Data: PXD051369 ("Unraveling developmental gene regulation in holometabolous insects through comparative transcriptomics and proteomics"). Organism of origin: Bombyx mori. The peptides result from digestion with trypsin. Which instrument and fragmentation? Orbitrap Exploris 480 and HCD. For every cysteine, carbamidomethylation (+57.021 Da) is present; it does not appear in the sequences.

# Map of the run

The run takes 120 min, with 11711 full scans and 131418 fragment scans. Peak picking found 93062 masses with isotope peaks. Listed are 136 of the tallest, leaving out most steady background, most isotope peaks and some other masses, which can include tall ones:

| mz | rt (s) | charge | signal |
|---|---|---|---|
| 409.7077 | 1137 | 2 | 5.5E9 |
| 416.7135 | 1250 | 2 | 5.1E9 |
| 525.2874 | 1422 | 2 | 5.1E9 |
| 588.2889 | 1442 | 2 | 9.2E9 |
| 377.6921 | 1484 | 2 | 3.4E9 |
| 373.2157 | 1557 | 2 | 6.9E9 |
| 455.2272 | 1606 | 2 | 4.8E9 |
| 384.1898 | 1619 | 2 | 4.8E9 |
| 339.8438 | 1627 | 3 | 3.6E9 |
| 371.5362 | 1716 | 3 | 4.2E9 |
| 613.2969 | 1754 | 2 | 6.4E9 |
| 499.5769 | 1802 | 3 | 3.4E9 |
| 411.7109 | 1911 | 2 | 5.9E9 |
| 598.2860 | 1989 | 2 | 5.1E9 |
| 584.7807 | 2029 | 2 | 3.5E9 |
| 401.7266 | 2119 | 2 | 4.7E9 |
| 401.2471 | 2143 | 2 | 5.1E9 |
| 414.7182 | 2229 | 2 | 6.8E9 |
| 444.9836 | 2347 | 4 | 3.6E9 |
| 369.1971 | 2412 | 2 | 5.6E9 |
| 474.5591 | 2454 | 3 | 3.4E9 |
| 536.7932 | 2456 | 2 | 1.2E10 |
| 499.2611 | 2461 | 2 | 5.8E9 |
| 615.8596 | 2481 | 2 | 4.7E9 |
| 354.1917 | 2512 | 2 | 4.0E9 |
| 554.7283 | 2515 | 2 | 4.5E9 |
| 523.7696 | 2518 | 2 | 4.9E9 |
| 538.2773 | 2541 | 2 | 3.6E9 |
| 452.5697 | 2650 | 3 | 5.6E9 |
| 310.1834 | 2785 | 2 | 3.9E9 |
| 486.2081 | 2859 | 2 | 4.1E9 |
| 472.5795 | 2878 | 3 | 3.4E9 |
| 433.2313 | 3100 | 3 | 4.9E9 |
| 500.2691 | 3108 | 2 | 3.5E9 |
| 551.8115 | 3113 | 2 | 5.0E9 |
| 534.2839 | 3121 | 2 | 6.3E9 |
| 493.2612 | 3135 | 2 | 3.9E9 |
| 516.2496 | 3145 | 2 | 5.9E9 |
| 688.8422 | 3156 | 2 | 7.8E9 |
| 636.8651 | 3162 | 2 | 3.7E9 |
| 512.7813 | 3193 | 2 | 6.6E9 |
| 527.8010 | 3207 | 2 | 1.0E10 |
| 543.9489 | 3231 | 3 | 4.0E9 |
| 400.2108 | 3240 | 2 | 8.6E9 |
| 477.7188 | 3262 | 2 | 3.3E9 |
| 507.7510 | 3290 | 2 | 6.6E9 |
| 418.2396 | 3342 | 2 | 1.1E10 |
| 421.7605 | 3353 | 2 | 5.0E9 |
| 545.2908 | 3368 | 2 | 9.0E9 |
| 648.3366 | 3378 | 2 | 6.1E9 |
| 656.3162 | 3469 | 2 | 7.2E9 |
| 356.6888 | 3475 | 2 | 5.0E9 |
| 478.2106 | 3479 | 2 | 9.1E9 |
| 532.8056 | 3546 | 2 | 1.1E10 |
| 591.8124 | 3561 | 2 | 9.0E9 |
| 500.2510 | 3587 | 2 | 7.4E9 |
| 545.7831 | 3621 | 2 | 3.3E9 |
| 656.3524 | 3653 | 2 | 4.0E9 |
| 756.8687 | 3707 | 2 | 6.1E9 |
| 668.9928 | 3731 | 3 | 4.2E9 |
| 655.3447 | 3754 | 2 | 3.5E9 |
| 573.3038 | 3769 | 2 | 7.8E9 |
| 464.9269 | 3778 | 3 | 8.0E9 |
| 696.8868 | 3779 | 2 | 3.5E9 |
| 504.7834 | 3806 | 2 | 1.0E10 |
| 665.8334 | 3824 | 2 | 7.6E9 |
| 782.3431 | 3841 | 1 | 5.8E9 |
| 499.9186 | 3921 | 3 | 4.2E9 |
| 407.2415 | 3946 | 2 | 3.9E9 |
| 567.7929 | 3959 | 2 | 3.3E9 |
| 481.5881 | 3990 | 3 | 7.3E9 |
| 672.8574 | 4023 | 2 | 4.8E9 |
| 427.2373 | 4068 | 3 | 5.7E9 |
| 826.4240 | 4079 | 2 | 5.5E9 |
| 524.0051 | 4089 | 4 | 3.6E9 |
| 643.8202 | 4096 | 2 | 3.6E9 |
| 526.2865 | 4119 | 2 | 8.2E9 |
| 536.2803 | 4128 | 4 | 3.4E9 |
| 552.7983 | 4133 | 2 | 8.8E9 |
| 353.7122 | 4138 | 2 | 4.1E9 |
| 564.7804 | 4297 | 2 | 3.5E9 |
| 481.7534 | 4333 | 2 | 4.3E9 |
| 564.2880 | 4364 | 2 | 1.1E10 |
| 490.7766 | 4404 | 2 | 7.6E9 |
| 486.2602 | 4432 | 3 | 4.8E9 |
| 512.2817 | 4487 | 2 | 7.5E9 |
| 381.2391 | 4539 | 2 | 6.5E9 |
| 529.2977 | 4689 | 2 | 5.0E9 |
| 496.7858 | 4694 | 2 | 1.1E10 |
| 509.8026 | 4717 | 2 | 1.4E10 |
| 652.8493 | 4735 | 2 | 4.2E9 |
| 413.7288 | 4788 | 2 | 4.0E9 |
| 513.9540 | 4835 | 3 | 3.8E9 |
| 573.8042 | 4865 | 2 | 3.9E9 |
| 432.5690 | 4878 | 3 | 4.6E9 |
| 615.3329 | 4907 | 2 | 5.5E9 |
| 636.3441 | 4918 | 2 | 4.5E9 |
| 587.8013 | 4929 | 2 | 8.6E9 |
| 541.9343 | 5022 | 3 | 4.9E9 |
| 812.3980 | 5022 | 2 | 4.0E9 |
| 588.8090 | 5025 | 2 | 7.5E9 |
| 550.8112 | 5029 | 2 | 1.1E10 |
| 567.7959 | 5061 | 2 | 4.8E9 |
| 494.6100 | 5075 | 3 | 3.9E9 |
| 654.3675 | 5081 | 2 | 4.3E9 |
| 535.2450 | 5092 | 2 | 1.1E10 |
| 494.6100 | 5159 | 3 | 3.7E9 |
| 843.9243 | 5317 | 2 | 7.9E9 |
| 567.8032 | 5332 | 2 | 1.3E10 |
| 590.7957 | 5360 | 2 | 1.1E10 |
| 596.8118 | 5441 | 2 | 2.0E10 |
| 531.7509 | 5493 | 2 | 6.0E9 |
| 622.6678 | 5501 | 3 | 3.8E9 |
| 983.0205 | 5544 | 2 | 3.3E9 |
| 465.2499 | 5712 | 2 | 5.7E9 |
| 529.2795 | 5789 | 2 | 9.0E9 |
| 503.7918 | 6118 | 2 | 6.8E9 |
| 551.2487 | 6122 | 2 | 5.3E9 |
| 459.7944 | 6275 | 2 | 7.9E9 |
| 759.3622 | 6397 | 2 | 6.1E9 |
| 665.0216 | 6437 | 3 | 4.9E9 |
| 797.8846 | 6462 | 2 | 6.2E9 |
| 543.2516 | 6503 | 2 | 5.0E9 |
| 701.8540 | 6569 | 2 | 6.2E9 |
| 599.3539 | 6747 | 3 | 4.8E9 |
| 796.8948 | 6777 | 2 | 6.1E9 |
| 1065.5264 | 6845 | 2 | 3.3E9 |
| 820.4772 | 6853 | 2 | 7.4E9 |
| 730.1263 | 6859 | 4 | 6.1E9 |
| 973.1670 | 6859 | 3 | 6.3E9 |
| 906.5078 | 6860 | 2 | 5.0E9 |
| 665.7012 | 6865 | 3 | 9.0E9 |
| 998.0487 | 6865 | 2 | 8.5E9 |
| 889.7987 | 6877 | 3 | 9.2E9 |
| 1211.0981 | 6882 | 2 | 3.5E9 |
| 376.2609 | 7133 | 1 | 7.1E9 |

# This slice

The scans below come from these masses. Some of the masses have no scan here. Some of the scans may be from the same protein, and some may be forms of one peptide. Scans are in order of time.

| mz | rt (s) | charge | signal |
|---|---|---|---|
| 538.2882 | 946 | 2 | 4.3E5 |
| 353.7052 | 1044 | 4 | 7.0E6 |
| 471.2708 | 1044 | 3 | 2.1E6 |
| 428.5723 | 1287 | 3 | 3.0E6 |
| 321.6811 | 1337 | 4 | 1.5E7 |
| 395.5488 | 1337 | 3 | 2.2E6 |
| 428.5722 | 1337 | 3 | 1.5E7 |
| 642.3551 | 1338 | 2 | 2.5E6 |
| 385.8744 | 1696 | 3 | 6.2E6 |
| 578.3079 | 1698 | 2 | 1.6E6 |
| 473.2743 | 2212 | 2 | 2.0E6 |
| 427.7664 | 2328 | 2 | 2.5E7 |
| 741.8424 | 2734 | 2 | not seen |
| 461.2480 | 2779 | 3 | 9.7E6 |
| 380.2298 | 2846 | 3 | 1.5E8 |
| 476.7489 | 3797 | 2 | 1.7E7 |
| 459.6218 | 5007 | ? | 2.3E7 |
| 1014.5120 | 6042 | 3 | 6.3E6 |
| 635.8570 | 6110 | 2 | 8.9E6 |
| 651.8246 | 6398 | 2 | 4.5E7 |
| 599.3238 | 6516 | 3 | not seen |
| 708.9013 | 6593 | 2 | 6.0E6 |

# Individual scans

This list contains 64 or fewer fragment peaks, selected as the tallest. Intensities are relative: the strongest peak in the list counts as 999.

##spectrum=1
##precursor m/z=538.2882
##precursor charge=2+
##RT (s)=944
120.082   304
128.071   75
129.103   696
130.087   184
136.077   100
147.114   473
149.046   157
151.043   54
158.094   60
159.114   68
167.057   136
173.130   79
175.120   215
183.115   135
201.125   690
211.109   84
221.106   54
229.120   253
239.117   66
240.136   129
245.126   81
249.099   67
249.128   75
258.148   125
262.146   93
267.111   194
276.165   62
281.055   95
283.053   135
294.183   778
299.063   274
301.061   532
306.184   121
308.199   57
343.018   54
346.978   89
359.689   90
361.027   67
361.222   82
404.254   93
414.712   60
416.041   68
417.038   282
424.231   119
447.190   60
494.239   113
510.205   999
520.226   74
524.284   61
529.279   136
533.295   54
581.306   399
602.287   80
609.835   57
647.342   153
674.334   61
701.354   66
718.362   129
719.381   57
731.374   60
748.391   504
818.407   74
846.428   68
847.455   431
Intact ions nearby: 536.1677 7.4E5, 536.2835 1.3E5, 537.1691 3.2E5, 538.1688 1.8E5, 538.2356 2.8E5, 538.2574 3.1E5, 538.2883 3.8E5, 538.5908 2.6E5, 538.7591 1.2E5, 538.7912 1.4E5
Suggested sequence: EVVTNEKEK
Estimated probability: 95%
Matched peaks: y1-H2O 129.103, y1-NH3 130.087, y1 147.114, a2 201.125, b2-H2O 211.109, b2 229.120, y2-H2O 258.148, y3 404.254, y7 2+ 424.231, parent-H2O 2+ 529.279, y4 533.295, y5 647.342, y6-NH3 731.374, y6 748.391, y7 847.455
Probably mixed in: HEEKQDQHGYVSR (3+), giving y1 175.120, b2 267.111, y3 361.222, y4 524.284, y5 581.306, y7 846.428

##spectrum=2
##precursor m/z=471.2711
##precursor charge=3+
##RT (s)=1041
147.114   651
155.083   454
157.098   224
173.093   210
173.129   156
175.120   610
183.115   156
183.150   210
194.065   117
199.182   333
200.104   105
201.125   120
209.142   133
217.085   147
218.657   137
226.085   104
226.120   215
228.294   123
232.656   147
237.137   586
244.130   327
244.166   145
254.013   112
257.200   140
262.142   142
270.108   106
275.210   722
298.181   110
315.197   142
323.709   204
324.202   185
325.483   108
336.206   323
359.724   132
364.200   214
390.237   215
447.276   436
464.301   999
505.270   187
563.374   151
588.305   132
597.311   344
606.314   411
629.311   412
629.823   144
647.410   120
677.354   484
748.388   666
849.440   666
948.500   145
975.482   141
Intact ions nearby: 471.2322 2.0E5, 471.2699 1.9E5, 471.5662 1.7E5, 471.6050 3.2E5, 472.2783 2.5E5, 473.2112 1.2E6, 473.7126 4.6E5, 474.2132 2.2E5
Suggested sequence: KVVHVTAATDDKK
Estimated probability: 99%
Matched peaks: y1 147.114, internal TA-H2O 155.083, internal TA 173.093, internal VT-CO 173.129, internal VT-H2O 183.115, internal VT 201.125, internal VH-CO 209.142, internal TD 217.085, b4 2+ 232.656, internal VH 237.137, y4-H2O 2+ 244.130, y2-H2O 257.200, y2 275.210, b6-H2O 2+ 323.709, b6-NH3 2+ 324.202, internal VVH 336.206, b7-NH3 2+ 359.724, y3 390.237, b4-NH3 447.276, b4 464.301, y4 505.270, b5 563.374, y5-H2O 588.305, y5 606.314, y6 677.354, y7 748.388, y8 849.440, y9 948.500

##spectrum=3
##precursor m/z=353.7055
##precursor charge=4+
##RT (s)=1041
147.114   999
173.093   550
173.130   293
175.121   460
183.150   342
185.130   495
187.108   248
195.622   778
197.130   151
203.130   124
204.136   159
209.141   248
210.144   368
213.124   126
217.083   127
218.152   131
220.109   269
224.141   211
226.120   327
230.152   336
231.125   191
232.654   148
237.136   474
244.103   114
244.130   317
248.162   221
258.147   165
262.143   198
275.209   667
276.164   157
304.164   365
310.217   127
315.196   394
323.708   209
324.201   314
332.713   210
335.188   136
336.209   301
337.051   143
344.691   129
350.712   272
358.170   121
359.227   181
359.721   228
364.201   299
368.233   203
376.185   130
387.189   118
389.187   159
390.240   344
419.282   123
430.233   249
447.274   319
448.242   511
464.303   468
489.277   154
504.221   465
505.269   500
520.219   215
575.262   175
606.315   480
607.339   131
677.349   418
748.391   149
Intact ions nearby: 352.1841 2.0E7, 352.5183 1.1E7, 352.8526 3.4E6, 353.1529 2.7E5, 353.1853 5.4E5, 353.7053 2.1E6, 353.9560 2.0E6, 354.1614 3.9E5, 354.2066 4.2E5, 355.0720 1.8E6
Same neutral mass as scan 2, at another charge and at about the same time. Shared peaks include that scan's b4 2+, y1, y2, y3, y4, y5, y6 and y7.
Suggested sequence: KVVHVTAATDDKK
Estimated probability: 99%
Matched peaks: y1 147.114, internal TA 173.093, y3-NH3 2+ 187.108, y3 2+ 195.622, internal VH-CO 209.141, internal TD 217.083, b4-NH3 2+ 224.141, b4 2+ 232.654, internal VH 237.136, y4-H2O 2+ 244.130, y2 275.209, b3-NH3 310.217, b6-H2O 2+ 323.708, b6-NH3 2+ 324.201, b6 2+ 332.713, internal VVH 336.209, b7-H2O 2+ 359.227, b7-NH3 2+ 359.721, b7 2+ 368.233, y3 390.240, b4-NH3 447.274, b4 464.303, y4 505.269, y5 606.315, y6 677.349, y7 748.391

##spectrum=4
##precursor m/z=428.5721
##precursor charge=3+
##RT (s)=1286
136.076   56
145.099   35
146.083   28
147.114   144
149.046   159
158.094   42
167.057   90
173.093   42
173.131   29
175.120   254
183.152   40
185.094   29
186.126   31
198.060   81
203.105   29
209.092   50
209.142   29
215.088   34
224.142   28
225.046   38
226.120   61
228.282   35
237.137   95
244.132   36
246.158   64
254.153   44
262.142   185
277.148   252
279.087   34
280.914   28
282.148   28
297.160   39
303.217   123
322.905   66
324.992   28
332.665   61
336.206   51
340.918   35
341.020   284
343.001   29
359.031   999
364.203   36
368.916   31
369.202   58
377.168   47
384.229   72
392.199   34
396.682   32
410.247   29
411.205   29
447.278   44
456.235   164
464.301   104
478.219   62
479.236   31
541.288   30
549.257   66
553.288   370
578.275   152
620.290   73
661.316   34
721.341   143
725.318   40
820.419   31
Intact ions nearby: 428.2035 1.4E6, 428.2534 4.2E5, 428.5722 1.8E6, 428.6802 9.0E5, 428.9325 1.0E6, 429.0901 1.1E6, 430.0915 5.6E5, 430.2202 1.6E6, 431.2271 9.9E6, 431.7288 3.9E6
Relative to scan 2, the neutral mass is about 128.10 Da lighter. The peaks in common include scan 2's b4 and y1. Moved by the same mass: that scan's y3 to 262.142 (y2 here), y4 to 377.168 (y3 here), y5 to 478.219 (y4 here), y6 to 549.257 (y5 here), y7 to 620.290 (y6 here).
Suggested sequence: KVVHVTAATDDK
Estimated probability: 99%
Matched peaks: y1 147.114, b4-NH3 2+ 224.142, y2-H2O 244.132, y2 262.142, y3 377.168, b4-NH3 447.278, b4 464.301, y4 478.219, y9 2+ 479.236, y5 549.257, y6 620.290, y7 721.341, y8 820.419

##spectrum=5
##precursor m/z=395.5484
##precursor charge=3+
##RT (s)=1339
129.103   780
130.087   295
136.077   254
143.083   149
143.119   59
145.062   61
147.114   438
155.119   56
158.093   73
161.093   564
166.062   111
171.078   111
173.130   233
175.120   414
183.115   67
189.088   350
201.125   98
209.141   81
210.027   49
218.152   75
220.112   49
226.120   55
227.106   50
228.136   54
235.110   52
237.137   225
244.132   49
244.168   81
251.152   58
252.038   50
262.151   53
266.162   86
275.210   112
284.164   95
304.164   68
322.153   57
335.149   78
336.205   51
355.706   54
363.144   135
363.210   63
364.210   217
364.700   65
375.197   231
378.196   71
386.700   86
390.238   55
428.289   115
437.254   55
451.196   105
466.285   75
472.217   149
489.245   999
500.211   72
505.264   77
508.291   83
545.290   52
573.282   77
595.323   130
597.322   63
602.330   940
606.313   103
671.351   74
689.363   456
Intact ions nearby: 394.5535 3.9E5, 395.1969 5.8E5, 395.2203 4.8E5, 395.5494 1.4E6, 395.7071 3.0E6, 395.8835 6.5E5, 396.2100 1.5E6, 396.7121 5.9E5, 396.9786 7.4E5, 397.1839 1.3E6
Relative to scan 2, this peptide measures about 227.17 Da lighter. Shared peaks include that scan's y1, y2, y3, y4 and y5. Shifted by that mass: that scan's b4 to 237.137 (b2 here), b5 to 336.205 (b3 here).
Suggested sequence: VHVTAATDDKK
Estimated probability: 99%
Matched peaks: y1-H2O 129.103, y1-NH3 130.087, y1 147.114, a2 209.141, b2 237.137, y4-H2O 2+ 244.132, y2 275.210, b3 336.205, y3 390.238, b4 437.254, y4 505.264, b5 508.291, y5 606.313

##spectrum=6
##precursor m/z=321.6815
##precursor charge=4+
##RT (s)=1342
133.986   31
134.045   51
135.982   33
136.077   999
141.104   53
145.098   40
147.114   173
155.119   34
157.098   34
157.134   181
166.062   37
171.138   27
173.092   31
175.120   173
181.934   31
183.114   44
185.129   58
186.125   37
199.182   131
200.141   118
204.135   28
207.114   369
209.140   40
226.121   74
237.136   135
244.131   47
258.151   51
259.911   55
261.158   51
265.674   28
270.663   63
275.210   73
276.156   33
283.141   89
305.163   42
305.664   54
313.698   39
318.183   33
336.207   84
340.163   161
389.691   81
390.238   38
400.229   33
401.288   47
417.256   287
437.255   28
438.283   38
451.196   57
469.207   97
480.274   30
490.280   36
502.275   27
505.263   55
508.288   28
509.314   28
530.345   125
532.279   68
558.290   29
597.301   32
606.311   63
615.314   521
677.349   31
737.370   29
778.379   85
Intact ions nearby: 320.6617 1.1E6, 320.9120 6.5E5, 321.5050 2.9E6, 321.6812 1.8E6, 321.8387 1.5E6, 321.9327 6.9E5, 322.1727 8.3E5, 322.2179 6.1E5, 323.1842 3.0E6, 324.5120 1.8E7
Against scan 5, this peptide measures about 99.07 Da heavier. The two peak together, so the shorter may have broken off the longer in the ion source. Shared peaks include that scan's y1, y2, y3, y4 and y5. Moved by the same mass: that scan's b2 to 336.207 (b3 here).
Suggested sequence: VVHVTAATDDKK
Estimated probability: 90%
Matched peaks: y1 147.114, y4-H2O 2+ 244.131, y2 275.210, b3 336.207, y3 390.238, b4-H2O 417.256, y4 505.263, y5 606.311, y6 677.349

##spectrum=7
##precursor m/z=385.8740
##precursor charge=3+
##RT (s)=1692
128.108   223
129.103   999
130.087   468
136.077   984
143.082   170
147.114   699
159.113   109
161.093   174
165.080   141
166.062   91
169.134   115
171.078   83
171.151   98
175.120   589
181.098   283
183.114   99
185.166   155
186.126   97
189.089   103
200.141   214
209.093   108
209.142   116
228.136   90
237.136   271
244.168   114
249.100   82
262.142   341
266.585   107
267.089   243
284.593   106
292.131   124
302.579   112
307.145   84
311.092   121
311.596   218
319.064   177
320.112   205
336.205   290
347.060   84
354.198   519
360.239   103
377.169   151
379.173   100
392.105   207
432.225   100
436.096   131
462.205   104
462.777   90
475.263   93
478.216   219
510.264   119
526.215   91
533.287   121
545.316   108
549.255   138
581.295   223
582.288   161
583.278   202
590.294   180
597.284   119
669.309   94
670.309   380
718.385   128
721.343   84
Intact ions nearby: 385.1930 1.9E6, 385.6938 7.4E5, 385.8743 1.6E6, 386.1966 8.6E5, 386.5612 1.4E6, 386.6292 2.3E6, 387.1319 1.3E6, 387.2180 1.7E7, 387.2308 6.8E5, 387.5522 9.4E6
Against scan 4, this peptide measures about 128.09 Da lighter. The peaks in common include scan 4's y1, y2, y3, y4, y5 and y7. Shifted by that mass: scan 4's b4 to 336.205 (b3 here).
Suggested sequence: VVHVTAATDDK
Estimated probability: 99%
Matched peaks: y1-H2O 129.103, y1-NH3 130.087, y1 147.114, a2 171.151, y3 2+ 189.089, y2 262.142, b3 336.205, y3 377.169, y4 478.216, y5 549.255, y7 721.343

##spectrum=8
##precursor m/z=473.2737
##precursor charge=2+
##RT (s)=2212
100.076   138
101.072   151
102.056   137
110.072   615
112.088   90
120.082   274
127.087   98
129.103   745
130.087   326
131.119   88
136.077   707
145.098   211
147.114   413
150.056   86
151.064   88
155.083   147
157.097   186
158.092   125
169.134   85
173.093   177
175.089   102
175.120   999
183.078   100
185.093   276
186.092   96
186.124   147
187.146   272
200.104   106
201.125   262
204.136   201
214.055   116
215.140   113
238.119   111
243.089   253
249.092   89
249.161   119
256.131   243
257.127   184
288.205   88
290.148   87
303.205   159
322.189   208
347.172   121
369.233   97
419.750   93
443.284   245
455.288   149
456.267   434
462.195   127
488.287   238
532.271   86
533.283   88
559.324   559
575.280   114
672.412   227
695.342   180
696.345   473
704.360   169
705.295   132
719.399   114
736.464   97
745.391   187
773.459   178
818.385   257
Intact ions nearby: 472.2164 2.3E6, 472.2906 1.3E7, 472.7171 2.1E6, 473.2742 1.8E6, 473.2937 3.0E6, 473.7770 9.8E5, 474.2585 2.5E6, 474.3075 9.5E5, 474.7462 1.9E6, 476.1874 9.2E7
Suggested sequence: ATTLAGQVGK
Estimated probability: 99%
Matched peaks: imm. Q 101.072, y1-H2O 129.103, y1-NH3 130.087, a2 145.098, y1 147.114, b2-H2O 155.083, b2 173.093, y2-H2O 186.124, y2 204.136, b3-H2O 256.131, internal AGQ 257.127, y3 303.205, y5 488.287, y6 559.324, y7 672.412, y8 773.459

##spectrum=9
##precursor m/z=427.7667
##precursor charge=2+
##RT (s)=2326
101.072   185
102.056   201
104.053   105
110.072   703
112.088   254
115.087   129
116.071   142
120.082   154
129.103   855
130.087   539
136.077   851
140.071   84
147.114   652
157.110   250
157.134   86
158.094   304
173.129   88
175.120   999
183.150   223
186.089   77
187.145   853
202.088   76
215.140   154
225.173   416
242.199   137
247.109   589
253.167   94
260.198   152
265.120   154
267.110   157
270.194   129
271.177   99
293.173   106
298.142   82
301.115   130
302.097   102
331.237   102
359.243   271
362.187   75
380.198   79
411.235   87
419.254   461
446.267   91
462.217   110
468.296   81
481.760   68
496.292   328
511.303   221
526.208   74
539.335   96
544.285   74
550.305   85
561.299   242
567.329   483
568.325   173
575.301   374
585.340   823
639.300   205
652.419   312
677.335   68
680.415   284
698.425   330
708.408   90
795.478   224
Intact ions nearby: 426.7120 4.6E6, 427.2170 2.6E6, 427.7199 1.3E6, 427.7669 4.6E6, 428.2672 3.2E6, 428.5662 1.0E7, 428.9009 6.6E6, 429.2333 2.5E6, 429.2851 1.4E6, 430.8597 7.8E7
Suggested sequence: RIPEALR
Estimated probability: 99%
Matched peaks: imm. E 102.056, imm. R-NH3 112.088, y1-H2O 157.110, y1-NH3 158.094, y1 175.120, a2 242.199, b2-NH3 253.167, b2 270.194, y2-NH3 271.177, y5 2+ 293.173, internal PEA 298.142, y3 359.243, parent-NH3 2+ 419.254, a4 468.296, b4 496.292, a5 539.335, b5-NH3 550.305, b5 567.329, y5 585.340, a6 652.419, b6 680.415, y6 698.425

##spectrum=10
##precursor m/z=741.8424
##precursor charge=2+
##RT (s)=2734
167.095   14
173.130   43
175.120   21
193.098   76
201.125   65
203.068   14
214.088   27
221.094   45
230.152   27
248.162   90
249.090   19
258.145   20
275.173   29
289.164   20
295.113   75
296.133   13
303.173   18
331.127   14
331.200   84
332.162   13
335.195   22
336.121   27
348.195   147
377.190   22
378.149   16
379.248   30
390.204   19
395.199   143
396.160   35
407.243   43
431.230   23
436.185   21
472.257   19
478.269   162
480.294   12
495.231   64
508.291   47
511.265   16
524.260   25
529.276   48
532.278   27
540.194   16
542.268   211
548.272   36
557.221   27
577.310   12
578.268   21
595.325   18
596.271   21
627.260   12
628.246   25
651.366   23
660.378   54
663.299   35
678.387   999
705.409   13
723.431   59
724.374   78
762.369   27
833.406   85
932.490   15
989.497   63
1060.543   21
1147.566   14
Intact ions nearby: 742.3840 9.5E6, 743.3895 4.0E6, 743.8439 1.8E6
Suggested sequence: GYDSAGVAVDSADQK
Estimated probability: 90%
Matched peaks: a2 193.098, b2 221.094, y2-NH3 258.145, y2 275.173, b3 336.121, y3 390.204, y5 548.272, y6 663.299, y7 762.369, y8 833.406, y10 989.497, y11 1060.543, y12 1147.566

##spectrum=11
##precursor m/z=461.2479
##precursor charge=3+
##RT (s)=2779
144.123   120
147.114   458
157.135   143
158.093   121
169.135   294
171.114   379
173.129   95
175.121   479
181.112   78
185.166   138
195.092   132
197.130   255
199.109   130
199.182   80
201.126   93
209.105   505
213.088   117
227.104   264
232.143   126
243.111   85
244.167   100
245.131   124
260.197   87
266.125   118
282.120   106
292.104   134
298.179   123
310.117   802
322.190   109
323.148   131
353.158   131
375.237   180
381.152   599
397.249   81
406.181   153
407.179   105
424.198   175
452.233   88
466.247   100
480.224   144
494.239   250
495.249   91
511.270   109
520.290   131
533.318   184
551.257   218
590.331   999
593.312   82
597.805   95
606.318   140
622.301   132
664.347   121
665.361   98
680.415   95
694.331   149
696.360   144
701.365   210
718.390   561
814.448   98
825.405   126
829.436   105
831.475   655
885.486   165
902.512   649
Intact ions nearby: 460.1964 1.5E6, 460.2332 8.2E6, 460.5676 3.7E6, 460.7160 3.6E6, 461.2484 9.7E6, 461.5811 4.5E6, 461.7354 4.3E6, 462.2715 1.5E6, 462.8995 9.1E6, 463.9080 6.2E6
Suggested sequence: AVDGHALQGASSIR
Estimated probability: 99%
Matched peaks: y1-NH3 158.093, b2 171.114, internal SI-CO 173.129, y1 175.121, internal SI 201.126, internal HA 209.105, internal GHA 266.125, internal DGH 310.117, internal HAL 322.190, y3 375.237, internal DGHA 381.152, b5 480.224, b11-H2O 2+ 495.249, y10 2+ 520.290, b6 551.257, y6 590.331, y12-NH3 2+ 597.805, y12 2+ 606.318, b7 664.347, y7-NH3 701.365, y7 718.390, y8-NH3 814.448, y8 831.475, y9-NH3 885.486, y9 902.512

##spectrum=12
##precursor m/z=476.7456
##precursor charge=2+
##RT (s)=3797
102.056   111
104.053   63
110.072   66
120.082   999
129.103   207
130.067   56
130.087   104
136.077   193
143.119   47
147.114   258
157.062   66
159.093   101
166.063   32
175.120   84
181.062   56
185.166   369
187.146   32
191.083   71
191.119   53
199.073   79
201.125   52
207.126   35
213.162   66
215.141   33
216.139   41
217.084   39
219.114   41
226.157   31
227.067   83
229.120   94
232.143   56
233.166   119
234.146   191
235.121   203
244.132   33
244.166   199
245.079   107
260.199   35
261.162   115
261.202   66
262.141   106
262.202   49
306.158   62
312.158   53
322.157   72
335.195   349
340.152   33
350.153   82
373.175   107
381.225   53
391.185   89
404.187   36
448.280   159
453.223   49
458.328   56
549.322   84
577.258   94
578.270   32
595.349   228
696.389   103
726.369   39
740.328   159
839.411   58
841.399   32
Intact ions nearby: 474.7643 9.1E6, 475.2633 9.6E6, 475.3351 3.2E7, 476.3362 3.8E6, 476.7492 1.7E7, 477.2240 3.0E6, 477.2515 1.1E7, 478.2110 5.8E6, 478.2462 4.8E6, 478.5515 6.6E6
Suggested sequence: LVYWEDK
Estimated probability: 98%
Matched peaks: imm. E 102.056, y1-H2O 129.103, y1-NH3 130.087, imm. Y 136.077, y1 147.114, imm. W 159.093, a2 185.166, b2 213.162, y2-H2O 244.132, y2 262.141, y3-H2O 373.175, y3 391.185, y4 577.258, y5 740.328, y6 839.411

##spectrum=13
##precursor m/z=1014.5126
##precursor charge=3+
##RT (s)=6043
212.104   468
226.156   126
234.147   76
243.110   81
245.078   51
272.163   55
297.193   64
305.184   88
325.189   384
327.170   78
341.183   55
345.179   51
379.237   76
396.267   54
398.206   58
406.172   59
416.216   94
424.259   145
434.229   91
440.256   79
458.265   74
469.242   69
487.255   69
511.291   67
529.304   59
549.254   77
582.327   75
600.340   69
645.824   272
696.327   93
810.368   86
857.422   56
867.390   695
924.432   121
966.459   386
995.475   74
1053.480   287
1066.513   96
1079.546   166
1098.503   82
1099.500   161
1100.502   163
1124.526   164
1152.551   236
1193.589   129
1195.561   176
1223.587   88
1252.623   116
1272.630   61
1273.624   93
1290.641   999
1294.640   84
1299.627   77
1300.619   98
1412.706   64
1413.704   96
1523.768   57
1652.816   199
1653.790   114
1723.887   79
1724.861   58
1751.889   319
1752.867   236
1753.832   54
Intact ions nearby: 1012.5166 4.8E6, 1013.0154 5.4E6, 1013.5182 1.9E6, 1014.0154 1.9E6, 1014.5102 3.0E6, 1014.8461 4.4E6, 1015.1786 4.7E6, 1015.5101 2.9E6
Suggested sequence: IASSVAAPKPLEEDDEVPNLVGNFDEASK
Estimated probability: 99%
Matched peaks: internal PN 212.104, internal PK 226.156, y2 234.147, internal ED 245.078, b3 272.163, internal APK 297.193, y3 305.184, internal PNL 325.189, b4-H2O 341.183, internal ASSV 345.179, y4-H2O 416.216, internal VPNL 424.259, y4 434.229, b5-H2O 440.256, b5 458.265, b6-H2O 511.291, b6 529.304, y5 549.254, b7-H2O 582.327, b7 600.340, y12 2+ 645.824, y6 696.327, y7 810.368, y8 867.390, y9 966.459, y10 1079.546, y20-NH3 2+ 1100.502, y11 1193.589, y12-H2O 1272.630, y12-NH3 1273.624, y12 1290.641, b15 1523.768, b16 1652.816, a17 1723.887, b17 1751.889

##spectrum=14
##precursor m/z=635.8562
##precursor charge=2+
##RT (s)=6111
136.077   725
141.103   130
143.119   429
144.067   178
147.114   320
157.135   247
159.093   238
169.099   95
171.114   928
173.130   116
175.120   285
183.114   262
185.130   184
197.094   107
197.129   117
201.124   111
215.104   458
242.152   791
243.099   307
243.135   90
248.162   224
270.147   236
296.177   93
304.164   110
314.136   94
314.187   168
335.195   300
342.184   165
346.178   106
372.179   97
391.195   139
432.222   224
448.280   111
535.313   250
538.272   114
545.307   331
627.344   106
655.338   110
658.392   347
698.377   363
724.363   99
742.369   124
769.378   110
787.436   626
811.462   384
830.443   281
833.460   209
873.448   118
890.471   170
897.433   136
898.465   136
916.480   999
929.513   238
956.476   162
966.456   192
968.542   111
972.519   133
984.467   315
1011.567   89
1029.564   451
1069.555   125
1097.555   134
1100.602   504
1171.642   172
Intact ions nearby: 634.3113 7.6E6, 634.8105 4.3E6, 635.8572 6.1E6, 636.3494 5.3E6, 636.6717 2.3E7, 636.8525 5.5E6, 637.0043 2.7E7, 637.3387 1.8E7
Suggested sequence: VAALEELLQER
Estimated probability: 99%
Matched peaks: a2 143.119, internal AL-CO 157.135, b2 171.114, y1 175.120, internal AL 185.130, b3 242.152, internal LE 243.135, y2 304.164, internal LEE 372.179, y3 432.222, y4 545.307, parent-NH3 2+ 627.344, y5 658.392, y6 787.436, y7-H2O 898.465, y7 916.480, y8 1029.564, y9 1100.602, y10 1171.642

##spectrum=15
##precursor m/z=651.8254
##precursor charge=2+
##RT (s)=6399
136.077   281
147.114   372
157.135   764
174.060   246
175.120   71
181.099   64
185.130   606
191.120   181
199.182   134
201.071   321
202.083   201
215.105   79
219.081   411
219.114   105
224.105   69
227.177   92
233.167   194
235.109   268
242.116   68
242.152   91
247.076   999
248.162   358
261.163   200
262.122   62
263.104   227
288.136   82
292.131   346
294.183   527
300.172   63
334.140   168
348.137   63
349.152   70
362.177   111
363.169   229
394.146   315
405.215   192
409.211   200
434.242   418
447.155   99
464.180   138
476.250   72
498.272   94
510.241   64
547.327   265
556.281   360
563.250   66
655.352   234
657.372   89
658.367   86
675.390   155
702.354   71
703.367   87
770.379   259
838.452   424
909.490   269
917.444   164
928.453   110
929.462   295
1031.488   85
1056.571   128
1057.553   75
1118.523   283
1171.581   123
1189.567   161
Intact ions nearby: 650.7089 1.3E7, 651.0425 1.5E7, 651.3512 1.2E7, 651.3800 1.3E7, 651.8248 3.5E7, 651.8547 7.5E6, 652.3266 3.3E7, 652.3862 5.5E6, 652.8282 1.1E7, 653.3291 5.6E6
Suggested sequence: IASNFDVFDFK
Estimated probability: 75%
Other contenders: none of these 25%
Matched peaks: y1 147.114, a2 157.135, b2 185.130, y2 294.183, internal SNF 349.152, y3 409.211, internal SNFD 464.180, y4 556.281, y5 655.352, y6 770.379, y7 917.444, y8 1031.488, y9 1118.523, y10 1189.567

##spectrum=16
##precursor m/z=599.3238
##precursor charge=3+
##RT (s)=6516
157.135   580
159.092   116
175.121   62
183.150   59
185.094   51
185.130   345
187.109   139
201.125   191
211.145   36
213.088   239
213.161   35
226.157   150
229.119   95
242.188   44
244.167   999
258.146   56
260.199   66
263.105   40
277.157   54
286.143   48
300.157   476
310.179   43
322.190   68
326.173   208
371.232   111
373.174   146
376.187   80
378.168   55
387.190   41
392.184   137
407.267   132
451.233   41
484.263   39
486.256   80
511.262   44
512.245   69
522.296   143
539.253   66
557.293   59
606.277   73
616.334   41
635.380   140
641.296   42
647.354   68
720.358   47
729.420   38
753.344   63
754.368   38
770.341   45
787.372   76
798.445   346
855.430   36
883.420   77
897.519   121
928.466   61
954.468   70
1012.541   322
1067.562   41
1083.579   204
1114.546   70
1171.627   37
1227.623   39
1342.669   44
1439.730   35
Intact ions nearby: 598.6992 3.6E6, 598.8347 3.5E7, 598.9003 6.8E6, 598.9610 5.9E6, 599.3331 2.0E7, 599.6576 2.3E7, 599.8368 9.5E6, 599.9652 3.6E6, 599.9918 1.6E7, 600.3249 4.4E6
Suggested sequence: LPDLWEELAIKEDPK
Estimated probability: 99%
Matched peaks: imm. W 159.092, a2 183.150, b2 211.145, y2-H2O 226.157, y2 244.167, y5-NH3 2+ 300.157, b3 326.173, internal IKE 371.232, internal KED 373.174, internal IKED 486.256, y5 616.334, internal PDLWE 641.296, y6 729.420, internal PDLWEE 770.341, a7 855.430, b7 883.420, y10 1171.627
Probably mixed in: LADVYLDFIK (2+), giving b2 185.130, y2 260.199, y3 407.267, y4 522.296, y5 635.380, y6 798.445, y7 897.519, y8 1012.541, y9 1083.579

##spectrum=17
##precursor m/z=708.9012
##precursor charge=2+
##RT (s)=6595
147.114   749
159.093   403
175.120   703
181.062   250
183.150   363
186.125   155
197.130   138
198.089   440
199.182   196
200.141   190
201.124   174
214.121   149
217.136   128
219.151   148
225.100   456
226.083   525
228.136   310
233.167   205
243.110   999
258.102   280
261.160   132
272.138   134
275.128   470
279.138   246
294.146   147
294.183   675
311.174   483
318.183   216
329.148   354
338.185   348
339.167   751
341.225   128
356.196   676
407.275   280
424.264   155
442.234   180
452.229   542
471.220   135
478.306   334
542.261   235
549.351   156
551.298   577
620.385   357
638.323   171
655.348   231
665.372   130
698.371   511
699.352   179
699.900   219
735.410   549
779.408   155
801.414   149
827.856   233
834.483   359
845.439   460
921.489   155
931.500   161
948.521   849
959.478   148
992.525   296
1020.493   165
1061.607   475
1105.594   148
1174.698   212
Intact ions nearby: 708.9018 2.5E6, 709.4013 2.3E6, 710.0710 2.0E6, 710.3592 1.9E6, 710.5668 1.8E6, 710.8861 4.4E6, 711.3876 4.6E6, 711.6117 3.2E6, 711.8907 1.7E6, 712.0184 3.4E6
Suggested sequence: QNLLNVDAAALFK
Estimated probability: 99%
Matched peaks: y1 147.114, internal NV-CO 186.125, internal NL-CO 200.141, internal NV 214.121, b2-H2O 225.100, b2-NH3 226.083, internal NL 228.136, internal LF-CO 233.167, b2 243.110, internal LF 261.160, y2 294.183, internal NVD 329.148, b3-H2O 338.185, b3-NH3 339.167, b3 356.196, internal LNVD 442.234, y4 478.306, y6 620.385, b6-NH3 665.372, parent-H2O 2+ 699.900, y7 735.410, b7-H2O 779.408, y8 834.483, b9-H2O 921.489, y9-NH3 931.500, y9 948.521, b10-H2O 992.525, y10 1061.607, y11 1174.698

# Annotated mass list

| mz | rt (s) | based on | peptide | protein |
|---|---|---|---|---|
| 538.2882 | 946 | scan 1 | EVVTNEKEK | Transcription factor BTF3 (A0A8R2C9N9) |
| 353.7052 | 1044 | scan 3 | KVVHVTAATDDKK | Transcription factor BTF3 (A0A8R2C9N9) |
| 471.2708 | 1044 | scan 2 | KVVHVTAATDDKK | Transcription factor BTF3 (A0A8R2C9N9) |
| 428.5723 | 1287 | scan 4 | KVVHVTAATDDK | Transcription factor BTF3 (A0A8R2C9N9) |
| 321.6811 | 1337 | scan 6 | VVHVTAATDDKK | Transcription factor BTF3 (A0A8R2C9N9) |
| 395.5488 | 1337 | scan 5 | VHVTAATDDKK | Transcription factor BTF3 (A0A8R2C9N9) |
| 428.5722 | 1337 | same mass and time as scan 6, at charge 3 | VVHVTAATDDKK | Transcription factor BTF3 (A0A8R2C9N9) |
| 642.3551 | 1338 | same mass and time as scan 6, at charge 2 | VVHVTAATDDKK | Transcription factor BTF3 (A0A8R2C9N9) |
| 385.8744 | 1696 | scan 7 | VVHVTAATDDK | Transcription factor BTF3 (A0A8R2C9N9) |
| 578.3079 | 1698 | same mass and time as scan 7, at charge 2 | VVHVTAATDDK | Transcription factor BTF3 (A0A8R2C9N9) |
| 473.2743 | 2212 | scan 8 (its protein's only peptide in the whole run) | ATTLAGQVGK | Mitochondrial import inner membrane translocase subunit Tim23 (A0A8R2AGP1) (rests on one peptide) |
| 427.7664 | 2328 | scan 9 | RIPEALR | Chemosensory protein 8 (Q3LB97) |
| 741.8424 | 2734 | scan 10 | GYDSAGVAVDSADQK | glutamine--fructose-6-phosphate transaminase (isomerizing) (A0A8R2ALC1) |
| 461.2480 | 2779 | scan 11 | AVDGHALQGASSIR | Protein THEM6 (A0A8R1WKQ2) |
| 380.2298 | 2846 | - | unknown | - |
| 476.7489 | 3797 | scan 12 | LVYWEDK | Protein THEM6 (A0A8R1WKQ2) |
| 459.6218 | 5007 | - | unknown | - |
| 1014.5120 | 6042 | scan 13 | IASSVAAPKPLEEDDEVPNLVGNFDEASK | Transcription factor BTF3 (A0A8R2C9N9) |
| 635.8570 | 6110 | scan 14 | VAALEELLQER | glutamine--fructose-6-phosphate transaminase (isomerizing) (A0A8R2ALC1) |
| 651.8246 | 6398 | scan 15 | IASNFDVFDFK (uncertain) | - |
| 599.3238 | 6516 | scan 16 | LPDLWEELAIKEDPK | Chemosensory protein 8 (Q3LB97) |
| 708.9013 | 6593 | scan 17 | QNLLNVDAAALFK | Protein THEM6 (A0A8R1WKQ2) |

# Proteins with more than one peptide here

- Scans 1, 2, 3, 4, 5, 6, 7 and 13: 7 peptides of Transcription factor BTF3 (101747148, A0A8R2C9N9). These scans cover residues 26-38, 116-144 and 149-157 of its 174 residues.
- Scans 9 and 16: 2 peptides of Chemosensory protein 8 (692620, Q3LB97). These scans cover residues 64-70 and 95-109 of its 124 residues.
- Scans 10 and 14: 2 peptides of glutamine--fructose-6-phosphate transaminase (isomerizing) (101743496, A0A8R2ALC1). These scans cover residues 34-48 and 59-69 of its 674 residues.
- Scans 11, 12 and 17: 3 peptides of Protein THEM6 (A0A8R1WKQ2). These scans cover residues 90-103, 120-126 and 150-162 of its 195 residues.